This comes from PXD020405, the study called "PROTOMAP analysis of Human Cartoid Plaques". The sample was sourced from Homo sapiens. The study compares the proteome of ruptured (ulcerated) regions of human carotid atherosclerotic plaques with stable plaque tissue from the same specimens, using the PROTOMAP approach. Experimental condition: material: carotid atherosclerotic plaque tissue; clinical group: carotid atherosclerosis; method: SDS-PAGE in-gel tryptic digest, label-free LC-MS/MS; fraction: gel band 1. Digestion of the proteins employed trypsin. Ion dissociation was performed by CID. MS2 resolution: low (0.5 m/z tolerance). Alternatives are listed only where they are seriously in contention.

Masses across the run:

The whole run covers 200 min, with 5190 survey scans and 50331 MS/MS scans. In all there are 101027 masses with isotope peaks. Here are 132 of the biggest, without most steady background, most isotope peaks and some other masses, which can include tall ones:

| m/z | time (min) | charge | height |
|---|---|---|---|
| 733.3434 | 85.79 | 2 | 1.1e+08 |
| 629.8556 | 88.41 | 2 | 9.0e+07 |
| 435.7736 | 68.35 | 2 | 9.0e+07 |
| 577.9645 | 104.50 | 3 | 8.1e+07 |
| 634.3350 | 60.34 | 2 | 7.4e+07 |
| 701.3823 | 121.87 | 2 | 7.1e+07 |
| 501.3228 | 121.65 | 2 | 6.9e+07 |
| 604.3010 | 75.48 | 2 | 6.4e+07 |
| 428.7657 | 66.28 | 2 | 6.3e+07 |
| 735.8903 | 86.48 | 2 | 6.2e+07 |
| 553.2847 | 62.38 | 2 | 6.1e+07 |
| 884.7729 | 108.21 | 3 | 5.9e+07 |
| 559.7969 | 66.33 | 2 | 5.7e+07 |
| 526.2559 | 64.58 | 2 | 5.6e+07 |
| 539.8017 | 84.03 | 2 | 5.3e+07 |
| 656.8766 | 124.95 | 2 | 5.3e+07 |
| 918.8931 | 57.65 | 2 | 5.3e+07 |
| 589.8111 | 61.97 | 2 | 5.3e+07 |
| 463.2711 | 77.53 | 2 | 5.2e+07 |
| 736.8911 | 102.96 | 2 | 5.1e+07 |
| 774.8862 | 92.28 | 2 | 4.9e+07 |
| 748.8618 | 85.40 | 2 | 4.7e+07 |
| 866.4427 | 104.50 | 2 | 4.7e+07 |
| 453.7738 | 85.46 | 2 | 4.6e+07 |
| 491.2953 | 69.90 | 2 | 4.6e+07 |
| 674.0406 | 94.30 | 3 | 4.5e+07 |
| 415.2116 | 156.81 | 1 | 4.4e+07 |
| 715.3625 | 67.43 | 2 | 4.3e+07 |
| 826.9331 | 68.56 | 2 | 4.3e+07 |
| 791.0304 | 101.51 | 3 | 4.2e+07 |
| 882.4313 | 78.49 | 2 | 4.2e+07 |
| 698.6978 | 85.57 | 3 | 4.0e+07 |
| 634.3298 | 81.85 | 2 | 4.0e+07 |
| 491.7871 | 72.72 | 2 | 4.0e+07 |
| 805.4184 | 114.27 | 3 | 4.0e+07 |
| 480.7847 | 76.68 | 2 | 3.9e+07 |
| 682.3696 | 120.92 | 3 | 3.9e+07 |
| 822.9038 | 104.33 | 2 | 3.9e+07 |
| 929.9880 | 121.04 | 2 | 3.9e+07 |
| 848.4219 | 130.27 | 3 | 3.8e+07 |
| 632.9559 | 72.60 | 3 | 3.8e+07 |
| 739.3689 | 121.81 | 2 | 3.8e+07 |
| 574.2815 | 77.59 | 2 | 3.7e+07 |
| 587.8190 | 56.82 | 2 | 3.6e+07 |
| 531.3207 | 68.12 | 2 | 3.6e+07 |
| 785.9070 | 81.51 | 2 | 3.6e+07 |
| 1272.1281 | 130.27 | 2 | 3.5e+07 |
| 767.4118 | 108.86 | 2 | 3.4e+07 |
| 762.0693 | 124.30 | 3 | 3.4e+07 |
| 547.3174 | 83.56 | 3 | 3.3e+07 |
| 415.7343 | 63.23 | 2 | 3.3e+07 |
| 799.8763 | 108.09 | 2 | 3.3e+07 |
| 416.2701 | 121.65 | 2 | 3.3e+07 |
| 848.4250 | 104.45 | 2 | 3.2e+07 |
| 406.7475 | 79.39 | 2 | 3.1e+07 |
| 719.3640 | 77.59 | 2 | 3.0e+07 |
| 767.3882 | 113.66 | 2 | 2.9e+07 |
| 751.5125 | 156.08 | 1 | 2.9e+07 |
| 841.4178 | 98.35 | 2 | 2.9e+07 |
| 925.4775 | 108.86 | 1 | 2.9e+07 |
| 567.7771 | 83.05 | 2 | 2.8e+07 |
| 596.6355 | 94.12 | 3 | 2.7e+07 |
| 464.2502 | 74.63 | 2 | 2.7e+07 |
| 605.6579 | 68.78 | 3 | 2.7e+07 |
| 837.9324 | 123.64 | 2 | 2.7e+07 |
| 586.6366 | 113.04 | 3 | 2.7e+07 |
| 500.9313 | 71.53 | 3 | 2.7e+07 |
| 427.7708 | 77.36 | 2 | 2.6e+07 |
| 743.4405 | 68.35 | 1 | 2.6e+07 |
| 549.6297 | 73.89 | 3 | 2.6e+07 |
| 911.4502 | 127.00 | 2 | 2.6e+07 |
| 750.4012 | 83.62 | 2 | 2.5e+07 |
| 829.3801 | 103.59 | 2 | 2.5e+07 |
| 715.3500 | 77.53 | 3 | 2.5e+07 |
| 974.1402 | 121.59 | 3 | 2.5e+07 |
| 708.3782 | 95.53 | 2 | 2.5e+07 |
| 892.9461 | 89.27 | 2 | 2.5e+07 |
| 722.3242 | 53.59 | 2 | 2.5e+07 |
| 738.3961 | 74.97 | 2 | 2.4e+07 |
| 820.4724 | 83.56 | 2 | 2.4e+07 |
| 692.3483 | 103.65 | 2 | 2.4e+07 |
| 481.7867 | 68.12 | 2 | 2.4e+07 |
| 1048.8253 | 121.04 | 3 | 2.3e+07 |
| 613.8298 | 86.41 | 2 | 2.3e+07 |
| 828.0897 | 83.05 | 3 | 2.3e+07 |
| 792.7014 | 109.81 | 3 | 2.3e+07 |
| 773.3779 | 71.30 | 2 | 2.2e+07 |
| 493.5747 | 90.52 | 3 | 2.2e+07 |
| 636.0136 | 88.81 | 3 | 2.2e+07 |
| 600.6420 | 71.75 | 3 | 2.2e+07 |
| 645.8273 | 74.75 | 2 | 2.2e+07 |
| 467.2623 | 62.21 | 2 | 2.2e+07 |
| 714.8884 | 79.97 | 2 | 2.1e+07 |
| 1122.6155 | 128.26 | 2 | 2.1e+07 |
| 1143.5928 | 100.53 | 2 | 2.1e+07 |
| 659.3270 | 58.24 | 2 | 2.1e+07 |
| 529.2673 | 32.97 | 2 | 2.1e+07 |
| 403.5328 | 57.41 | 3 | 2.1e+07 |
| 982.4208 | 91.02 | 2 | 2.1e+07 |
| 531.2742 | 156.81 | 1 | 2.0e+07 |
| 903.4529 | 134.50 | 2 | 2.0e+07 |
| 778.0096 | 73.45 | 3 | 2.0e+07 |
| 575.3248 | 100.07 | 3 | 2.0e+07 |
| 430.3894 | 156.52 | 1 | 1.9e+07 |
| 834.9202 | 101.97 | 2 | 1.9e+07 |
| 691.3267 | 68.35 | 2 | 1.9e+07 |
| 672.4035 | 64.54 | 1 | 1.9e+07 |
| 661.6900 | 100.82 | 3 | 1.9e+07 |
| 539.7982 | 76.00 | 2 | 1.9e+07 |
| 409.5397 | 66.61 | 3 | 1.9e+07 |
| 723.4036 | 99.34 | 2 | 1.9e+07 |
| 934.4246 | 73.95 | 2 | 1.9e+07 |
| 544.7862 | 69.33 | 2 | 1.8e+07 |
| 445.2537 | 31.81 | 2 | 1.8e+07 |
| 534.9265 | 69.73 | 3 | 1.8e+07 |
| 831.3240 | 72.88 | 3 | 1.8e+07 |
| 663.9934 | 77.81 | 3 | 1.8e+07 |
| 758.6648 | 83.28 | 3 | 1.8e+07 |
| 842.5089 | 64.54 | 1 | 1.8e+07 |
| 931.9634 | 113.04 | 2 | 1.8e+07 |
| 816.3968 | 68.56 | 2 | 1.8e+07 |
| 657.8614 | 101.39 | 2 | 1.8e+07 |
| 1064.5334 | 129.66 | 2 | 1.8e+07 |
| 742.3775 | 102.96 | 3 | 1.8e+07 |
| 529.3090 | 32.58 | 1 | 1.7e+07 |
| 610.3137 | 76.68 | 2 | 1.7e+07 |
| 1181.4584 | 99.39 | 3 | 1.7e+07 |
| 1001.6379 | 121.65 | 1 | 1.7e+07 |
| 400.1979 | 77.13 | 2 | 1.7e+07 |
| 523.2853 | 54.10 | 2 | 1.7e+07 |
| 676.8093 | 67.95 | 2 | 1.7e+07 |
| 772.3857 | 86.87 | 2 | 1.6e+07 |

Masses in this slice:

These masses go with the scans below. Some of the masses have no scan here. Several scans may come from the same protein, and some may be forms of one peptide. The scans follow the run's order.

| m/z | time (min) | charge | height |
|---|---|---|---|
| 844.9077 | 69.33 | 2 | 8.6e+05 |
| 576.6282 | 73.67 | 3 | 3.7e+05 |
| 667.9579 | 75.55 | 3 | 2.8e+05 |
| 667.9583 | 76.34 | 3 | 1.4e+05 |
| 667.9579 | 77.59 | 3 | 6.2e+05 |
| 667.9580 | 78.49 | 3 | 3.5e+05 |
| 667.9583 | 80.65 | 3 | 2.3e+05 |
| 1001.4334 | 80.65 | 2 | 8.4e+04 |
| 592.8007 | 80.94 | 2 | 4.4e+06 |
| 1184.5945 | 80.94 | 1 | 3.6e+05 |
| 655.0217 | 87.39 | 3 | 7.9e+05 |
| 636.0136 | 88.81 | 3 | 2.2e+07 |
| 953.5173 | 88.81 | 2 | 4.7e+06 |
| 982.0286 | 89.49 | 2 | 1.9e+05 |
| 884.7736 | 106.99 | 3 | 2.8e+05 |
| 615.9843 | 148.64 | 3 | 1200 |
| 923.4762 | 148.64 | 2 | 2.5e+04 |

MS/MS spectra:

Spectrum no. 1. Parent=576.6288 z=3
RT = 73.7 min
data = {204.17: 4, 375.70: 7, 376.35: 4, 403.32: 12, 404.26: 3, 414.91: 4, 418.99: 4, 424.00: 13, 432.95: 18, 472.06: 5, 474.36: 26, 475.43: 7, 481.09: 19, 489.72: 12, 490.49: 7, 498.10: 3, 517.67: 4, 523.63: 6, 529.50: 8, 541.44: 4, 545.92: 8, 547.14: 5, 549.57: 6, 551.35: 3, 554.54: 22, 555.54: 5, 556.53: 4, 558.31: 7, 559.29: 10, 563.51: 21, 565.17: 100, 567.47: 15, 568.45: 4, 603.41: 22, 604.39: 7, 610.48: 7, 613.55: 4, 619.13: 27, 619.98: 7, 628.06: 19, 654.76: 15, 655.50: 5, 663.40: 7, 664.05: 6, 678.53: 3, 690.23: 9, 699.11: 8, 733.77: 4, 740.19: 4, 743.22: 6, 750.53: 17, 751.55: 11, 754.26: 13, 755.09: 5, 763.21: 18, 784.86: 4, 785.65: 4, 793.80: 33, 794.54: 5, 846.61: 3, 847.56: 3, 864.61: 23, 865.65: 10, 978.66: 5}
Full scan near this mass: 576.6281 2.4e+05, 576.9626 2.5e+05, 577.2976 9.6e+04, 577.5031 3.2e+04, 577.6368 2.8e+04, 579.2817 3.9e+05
Identified fragments: no assignments
Rank 1: unassigned

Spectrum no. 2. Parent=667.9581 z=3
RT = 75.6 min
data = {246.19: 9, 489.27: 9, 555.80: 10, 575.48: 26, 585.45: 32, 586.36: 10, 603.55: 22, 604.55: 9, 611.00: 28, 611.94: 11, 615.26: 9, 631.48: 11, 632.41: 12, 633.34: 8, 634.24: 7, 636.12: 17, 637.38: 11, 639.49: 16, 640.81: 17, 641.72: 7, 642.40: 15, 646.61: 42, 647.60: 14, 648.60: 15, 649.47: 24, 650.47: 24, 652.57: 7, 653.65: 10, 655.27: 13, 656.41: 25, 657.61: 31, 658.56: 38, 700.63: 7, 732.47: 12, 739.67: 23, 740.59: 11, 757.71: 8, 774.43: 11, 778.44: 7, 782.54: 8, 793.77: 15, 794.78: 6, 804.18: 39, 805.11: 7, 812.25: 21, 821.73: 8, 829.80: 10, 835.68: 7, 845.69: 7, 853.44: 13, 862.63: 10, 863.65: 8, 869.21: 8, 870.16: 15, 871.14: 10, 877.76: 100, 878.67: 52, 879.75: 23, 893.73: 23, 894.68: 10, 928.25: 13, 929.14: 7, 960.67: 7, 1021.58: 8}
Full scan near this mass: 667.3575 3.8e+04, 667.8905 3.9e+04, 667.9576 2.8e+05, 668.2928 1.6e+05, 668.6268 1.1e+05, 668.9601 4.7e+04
Identified fragments: y2+ +AR at 246.19, y4+ +QD at 489.27, y6+ +EN at 732.47, y8+ +EC(+57.02) at 1021.58, y9++ +K at 575.48, y10++ +A at 611.00, y11++ +A at 646.61, y12++ +E(+57.02) at 739.67, y13++ +E at 804.18, y14++ +F at 877.76, y14+++ at 585.45, y15++ +T at 928.25, b6+ at 782.54, b7+ +A at 853.44, b9++ +KE at 555.80, b10++ +C(+57.02) at 636.12, b11++ +E at 700.63, b12++ +N at 757.71, b13++ +Q at 821.73
Rank 1: FTFEE(+57.02)AAKEC(+57.02)ENQDAR
Confidence: 70%
Alternative assignments: FTFE(+57.02)EAAKEC(+57.02)ENQDAR [20%]

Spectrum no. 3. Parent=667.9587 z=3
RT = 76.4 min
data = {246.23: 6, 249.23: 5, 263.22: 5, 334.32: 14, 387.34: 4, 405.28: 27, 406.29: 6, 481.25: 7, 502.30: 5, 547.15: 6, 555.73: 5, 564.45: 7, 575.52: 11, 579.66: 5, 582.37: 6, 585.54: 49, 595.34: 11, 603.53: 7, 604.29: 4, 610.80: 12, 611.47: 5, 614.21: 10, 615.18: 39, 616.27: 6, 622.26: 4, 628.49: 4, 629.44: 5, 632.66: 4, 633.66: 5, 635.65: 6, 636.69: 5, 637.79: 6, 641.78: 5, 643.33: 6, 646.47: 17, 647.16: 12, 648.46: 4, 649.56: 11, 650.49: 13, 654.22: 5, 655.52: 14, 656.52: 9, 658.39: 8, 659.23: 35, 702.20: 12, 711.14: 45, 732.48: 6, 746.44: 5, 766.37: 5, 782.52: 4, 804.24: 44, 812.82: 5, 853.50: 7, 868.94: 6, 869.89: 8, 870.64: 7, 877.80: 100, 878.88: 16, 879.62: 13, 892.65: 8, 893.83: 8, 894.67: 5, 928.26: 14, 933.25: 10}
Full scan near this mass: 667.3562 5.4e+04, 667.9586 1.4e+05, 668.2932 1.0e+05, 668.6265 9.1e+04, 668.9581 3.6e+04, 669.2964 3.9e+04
Identified fragments: y2+ +AR at 246.23, y6+ at 732.48, y9++ +KEC(+57.02) at 575.52, y10++ +A at 610.80, y11++ +A at 646.47, y13++ +E(+57.02)E at 804.24, y14++ +F at 877.80, y14+++ at 585.54, y15++ +T at 928.26, b2+ +FT at 249.23, b4+ +FE(+57.02) at 582.37, b6+ +EA at 782.52, b7+ +A at 853.50, b9++ +KE at 555.73, b14-H2O++ at 869.89, y12++ or b5+ at 711.14
Rank 1: FTFE(+57.02)EAAKEC(+57.02)ENQDAR
Confidence: 70%
Alternative assignments: FTFEE(+57.02)AAKEC(+57.02)ENQDAR [15%]

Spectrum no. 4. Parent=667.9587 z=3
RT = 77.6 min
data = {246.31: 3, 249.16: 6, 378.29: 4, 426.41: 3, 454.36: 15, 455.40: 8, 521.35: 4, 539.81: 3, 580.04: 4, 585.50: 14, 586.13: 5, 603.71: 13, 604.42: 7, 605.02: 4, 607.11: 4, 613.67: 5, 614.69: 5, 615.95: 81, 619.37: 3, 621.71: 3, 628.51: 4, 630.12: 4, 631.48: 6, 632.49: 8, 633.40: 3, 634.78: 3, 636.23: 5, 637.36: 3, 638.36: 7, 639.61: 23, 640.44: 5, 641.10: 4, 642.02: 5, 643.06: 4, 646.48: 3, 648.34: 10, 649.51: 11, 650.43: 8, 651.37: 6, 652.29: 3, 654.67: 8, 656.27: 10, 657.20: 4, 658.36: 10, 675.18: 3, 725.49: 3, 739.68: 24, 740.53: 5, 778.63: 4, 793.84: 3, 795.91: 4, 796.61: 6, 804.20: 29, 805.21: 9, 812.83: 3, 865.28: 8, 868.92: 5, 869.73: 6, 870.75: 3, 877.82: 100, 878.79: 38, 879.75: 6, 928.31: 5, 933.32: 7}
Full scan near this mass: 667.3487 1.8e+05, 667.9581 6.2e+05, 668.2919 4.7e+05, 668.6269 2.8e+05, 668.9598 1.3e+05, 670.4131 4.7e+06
Identified fragments: y8++ at 539.81, y9++ +K at 603.71, y10++ +A at 639.61, y12++ +EA at 739.68, y13++ +E at 804.20, y14++ +F at 877.82, y14+++ at 585.50, b2+ +FT at 249.16
Rank 1: FTFEEAAKEC(+57.02)E(+57.02)NQDAR
Confidence: 35%
Alternative assignments: FTFEEAAKEC(+57.02)ENQD(+57.02)AR [30%]; FTFEEAAKE(+57.02)C(+57.02)ENQDAR [5%]

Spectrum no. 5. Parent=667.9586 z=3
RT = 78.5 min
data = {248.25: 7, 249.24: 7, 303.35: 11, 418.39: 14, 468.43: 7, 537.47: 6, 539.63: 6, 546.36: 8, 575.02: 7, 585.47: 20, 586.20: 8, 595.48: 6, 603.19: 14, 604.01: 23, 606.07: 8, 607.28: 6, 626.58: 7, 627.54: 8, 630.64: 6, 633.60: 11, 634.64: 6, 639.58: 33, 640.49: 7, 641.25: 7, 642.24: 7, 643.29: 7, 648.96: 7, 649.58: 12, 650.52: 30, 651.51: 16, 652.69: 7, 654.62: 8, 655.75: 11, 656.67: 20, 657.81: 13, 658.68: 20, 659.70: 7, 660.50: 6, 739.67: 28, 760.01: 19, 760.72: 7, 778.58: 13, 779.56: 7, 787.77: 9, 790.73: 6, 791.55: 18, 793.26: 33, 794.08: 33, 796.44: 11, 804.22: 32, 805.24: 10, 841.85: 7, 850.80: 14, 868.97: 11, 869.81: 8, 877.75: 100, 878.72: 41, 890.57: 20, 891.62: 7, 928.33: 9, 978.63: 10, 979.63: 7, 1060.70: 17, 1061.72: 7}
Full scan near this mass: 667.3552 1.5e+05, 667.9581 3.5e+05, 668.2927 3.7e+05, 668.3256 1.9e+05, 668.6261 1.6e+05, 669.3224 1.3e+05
Identified fragments: y3+ +D(+57.02)AR at 418.39, y4+ +Q at 546.36, y8++ at 539.63, y9++ +K at 604.01, y10++ +A at 639.58, y12++ +EA at 739.67, y13++ +E at 804.22, y14++ +F at 877.75, y14+++ at 585.47, y15++ +T at 928.33, b2+ +FT at 249.24, b7+ at 796.44, b13++ at 793.26
Rank 1: FTFEEAAKEC(+57.02)ENQD(+57.02)AR
Confidence: 65%

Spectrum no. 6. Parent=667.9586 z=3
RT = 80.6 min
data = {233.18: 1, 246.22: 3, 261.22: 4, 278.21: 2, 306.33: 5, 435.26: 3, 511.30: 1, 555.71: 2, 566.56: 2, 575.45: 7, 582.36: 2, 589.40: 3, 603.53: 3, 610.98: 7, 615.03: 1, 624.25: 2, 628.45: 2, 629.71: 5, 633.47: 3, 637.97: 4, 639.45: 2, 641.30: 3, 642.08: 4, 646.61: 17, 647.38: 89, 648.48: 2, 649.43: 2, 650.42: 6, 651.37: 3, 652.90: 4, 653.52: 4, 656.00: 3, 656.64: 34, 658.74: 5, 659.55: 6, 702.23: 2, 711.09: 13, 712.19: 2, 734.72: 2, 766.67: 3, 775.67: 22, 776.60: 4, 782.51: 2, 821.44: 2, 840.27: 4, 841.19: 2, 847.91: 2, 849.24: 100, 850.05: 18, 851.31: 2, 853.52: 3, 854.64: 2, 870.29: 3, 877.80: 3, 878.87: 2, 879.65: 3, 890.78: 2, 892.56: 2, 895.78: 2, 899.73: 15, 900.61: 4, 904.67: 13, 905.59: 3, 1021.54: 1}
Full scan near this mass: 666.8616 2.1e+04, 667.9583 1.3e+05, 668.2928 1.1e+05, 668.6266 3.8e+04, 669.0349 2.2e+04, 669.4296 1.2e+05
Identified fragments: y2+ +AR at 246.22, y9++ at 575.45, y10++ +A at 610.98, y11++ +A at 646.61, y12++ +E at 711.09, y13++ +E at 775.67, y14++ +F at 849.24, y15++ +T at 899.73, b2+ +(+57.02)-FT at 306.33, b7+ at 853.52, b3-H2O+ at 435.26, b7+ iso1 at 854.64
Rank 1: (+57.02)-FTFEEAAKEC(+57.02)ENQDAR
Confidence: 90%

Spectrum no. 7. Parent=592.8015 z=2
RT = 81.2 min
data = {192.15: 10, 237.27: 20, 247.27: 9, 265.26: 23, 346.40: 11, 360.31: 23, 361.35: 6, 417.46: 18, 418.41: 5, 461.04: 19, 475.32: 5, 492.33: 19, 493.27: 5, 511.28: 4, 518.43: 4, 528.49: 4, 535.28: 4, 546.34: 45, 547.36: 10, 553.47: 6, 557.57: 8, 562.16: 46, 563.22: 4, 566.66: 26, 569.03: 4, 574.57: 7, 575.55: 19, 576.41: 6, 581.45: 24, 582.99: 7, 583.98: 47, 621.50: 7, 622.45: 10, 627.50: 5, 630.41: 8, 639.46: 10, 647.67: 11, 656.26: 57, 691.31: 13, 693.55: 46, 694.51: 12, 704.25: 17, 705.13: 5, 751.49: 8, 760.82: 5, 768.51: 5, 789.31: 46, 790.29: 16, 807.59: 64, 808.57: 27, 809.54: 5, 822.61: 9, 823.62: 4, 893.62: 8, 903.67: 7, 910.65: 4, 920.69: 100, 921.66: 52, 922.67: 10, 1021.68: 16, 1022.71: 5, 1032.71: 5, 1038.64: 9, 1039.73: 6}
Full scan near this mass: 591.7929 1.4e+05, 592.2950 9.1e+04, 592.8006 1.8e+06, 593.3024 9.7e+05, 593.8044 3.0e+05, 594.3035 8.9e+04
Identified fragments: y3+ +AQK at 346.40, y4+ +A at 417.46, y5+ +E at 546.34, y6+ +F at 693.55, y7+ +N at 807.59, y8+ +L at 920.69, y8++ at 461.04, y9+ +T at 1021.68, b2+ +YT at 265.26, b4+ +LN at 492.33, b5+ +F at 639.46, b6+ +E at 768.51, b8+ +AA at 910.65, b9+ +Q at 1038.64, y5-H2O+ at 528.49, y8-NH3+ at 903.67, b2-H2O+ at 247.27, b3-H2O+ at 360.31, b4-NH3+ at 475.32, b5-H2O+ at 621.50, b5-NH3+ at 622.45, b6-NH3+ at 751.49, b7-NH3+ at 822.61, b8-NH3+ at 893.62, a2+ at 237.27, parent-H2O++ at 583.98, y4+ iso1 at 418.41, b4+ iso1 at 493.27, y5+ iso1 at 547.36, y6+ iso1 at 694.51, y7+ iso1 at 808.57, b7-NH3+ iso1 at 823.62, y8+ iso1 at 921.66, y9+ iso1 at 1022.71, b9+ iso1 at 1039.73
Rank 1: YTLNFEAAQK
Confidence: 99%

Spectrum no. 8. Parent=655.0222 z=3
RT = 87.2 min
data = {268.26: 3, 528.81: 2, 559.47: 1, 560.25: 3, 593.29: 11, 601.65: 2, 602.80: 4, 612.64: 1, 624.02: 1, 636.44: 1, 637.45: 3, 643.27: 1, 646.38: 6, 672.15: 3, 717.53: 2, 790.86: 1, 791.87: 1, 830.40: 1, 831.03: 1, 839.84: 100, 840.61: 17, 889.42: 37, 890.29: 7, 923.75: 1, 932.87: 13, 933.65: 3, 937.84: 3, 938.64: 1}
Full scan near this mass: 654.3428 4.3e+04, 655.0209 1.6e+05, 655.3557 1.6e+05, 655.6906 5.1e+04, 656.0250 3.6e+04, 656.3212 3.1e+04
Identified fragments: y6+ at 646.38, y16++ at 839.84, y16+++ at 560.25, y17+++ +V at 593.29, y18++ +S at 932.87, b3-H2O+ at 268.26, y9+ or y17++ at 889.42
Rank 1: VSVPTH(+57.02)PEAVGDASLTVVK
Confidence: 25%
Alternative assignments: VSVPTHPE(+57.02)AVGDASLTVVK [10%]

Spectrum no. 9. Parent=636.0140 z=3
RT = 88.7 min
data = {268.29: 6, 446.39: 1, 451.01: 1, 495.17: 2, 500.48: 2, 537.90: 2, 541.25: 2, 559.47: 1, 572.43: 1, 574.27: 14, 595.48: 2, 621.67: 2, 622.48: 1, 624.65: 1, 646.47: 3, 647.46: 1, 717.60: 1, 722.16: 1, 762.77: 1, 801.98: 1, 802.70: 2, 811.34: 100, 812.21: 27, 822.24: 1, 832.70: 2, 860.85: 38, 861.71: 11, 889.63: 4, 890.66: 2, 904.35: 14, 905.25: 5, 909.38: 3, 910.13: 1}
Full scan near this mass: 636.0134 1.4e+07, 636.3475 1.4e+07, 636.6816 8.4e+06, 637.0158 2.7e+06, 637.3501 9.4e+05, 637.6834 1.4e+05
Identified fragments: y6+ at 646.47, y8+ +DA at 832.70, y9+ +G at 889.63, y16++ at 811.34, y16+++ at 541.25, y17++ +V at 860.85, y17+++ at 574.27, y18++ +S at 904.35, b3-H2O+ at 268.29, b10-H2O++ at 500.48, y6+ iso1 at 647.46, y9+ iso1 at 890.66
Rank 1: VSVPTHPEAVGDASLTVVK
Confidence: 99%

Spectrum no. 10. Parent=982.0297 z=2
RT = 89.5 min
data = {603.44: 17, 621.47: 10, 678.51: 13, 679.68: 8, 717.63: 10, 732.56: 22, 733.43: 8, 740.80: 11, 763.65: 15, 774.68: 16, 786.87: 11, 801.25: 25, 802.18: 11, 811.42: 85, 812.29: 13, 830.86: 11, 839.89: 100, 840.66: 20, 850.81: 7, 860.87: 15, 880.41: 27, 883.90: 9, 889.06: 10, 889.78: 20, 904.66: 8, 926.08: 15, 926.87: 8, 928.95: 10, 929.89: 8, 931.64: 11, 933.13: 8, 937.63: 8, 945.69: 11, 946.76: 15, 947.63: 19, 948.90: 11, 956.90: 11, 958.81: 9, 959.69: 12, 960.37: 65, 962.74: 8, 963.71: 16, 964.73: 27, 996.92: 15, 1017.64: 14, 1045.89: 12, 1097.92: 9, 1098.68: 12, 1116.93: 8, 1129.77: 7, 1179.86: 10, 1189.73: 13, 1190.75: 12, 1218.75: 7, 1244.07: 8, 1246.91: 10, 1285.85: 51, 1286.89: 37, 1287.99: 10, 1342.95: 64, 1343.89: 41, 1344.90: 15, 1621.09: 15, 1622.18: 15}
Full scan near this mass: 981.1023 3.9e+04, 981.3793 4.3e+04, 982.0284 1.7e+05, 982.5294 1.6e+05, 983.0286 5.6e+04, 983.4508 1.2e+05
Identified fragments: y7+ at 774.68, y8+ +D at 889.78, y9+ +G at 946.76, y10+ +V at 1045.89, y11+ +A at 1116.93, y13+ +PE at 1342.95, y14++ +H at 740.80, y16++ +PT at 839.89, b6+ at 621.47, b10+ at 1017.64, b12+ +GD at 1189.73, b6-H2O+ at 603.44, b12+ iso1 at 1190.75, y13+ iso1 at 1343.89
Rank 1: VSVPTHPEAVGDASLTVVK(+57.02)
Confidence: 30%
Alternative assignments: VSVPTHPEAVGD(+57.02)ASLTVVK [25%]

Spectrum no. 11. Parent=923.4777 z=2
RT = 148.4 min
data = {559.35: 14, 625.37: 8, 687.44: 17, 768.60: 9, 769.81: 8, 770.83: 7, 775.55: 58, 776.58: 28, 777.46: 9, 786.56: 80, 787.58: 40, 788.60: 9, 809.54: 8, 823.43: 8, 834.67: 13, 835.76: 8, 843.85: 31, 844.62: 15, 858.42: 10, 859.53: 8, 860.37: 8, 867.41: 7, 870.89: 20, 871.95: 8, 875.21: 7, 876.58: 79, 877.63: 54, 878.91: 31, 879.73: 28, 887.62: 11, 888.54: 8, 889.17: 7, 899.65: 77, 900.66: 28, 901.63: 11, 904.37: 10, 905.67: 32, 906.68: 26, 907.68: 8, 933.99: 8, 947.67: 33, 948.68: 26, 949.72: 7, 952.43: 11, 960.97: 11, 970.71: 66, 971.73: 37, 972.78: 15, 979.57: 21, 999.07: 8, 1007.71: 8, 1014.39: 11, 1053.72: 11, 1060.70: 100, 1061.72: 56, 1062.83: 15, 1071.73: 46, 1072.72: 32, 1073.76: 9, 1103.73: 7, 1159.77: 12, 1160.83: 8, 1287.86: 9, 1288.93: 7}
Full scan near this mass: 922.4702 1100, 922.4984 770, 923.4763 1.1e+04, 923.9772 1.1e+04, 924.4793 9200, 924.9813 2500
Identified fragments: y7+ at 775.55, y8+ +T at 876.58, y9+ +A at 947.67, y10+ +I at 1060.70, y11+ +V at 1159.77, y13+ +GA at 1287.86, b5+ at 559.35, b7+ +GA at 687.44, b8+ +V at 786.56, b9+ +I at 899.65, b10+ +A at 970.71, b11+ +T at 1071.73, b8-H2O+ at 768.60, b11-H2O+ at 1053.72, y7+ iso1 at 776.58, b8+ iso1 at 787.58, y8+ iso1 at 877.63, b9+ iso1 at 900.66, b10+ iso1 at 971.73, y10+ iso1 at 1061.72, b11+ iso1 at 1072.72, y11+ iso1 at 1160.83, y13+ iso1 at 1288.93
Rank 1: AC(+57.02)LDVGAVIATPEQLFAA
Confidence: 90%

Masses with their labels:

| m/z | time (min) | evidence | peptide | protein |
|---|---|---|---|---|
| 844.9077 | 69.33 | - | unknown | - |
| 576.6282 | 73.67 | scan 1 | unknown | - |
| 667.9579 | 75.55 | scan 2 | FTFEE(+57.02)AAKEC(+57.02)ENQDAR (site uncertain) | VCAN |
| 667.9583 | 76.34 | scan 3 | FTFE(+57.02)EAAKEC(+57.02)ENQDAR (site uncertain) | VCAN |
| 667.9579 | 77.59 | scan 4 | FTFEEAAKEC(+57.02)E(+57.02)NQDAR (only a guess) | VCAN, if the peptide is right |
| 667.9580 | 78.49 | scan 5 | FTFEEAAKEC(+57.02)ENQD(+57.02)AR (uncertain) | VCAN, if the peptide is right |
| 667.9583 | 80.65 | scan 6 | (+57.02)-FTFEEAAKEC(+57.02)ENQDAR | VCAN |
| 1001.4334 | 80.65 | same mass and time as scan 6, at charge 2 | (+57.02)-FTFEEAAKEC(+57.02)ENQDAR | VCAN |
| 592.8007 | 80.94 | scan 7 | YTLNFEAAQK | VCAN |
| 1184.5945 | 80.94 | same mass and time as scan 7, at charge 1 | YTLNFEAAQK | VCAN |
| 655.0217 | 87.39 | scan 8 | VSVPTH(+57.02)PEAVGDASLTVVK (only a guess) | VCAN, if the peptide is right |
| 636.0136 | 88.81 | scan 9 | VSVPTHPEAVGDASLTVVK | VCAN |
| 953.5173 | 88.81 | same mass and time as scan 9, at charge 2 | VSVPTHPEAVGDASLTVVK | VCAN |
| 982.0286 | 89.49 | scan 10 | VSVPTHPEAVGDASLTVVK(+57.02) (only a guess) | VCAN, if the peptide is right |
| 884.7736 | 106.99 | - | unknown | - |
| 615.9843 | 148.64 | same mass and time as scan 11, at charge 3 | AC(+57.02)LDVGAVIATPEQLFAA | VCAN |
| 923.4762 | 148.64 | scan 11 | AC(+57.02)LDVGAVIATPEQLFAA | VCAN |

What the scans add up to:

- Scans 2, 3, 6, 7, 9 and 11: 4 peptides of Versican core protein (VCAN, P13611). These scans cover residues 101-119, 161-188 and 261-276 of its 3396 residues. Scans 4, 5, 8 and 10 may belong here too.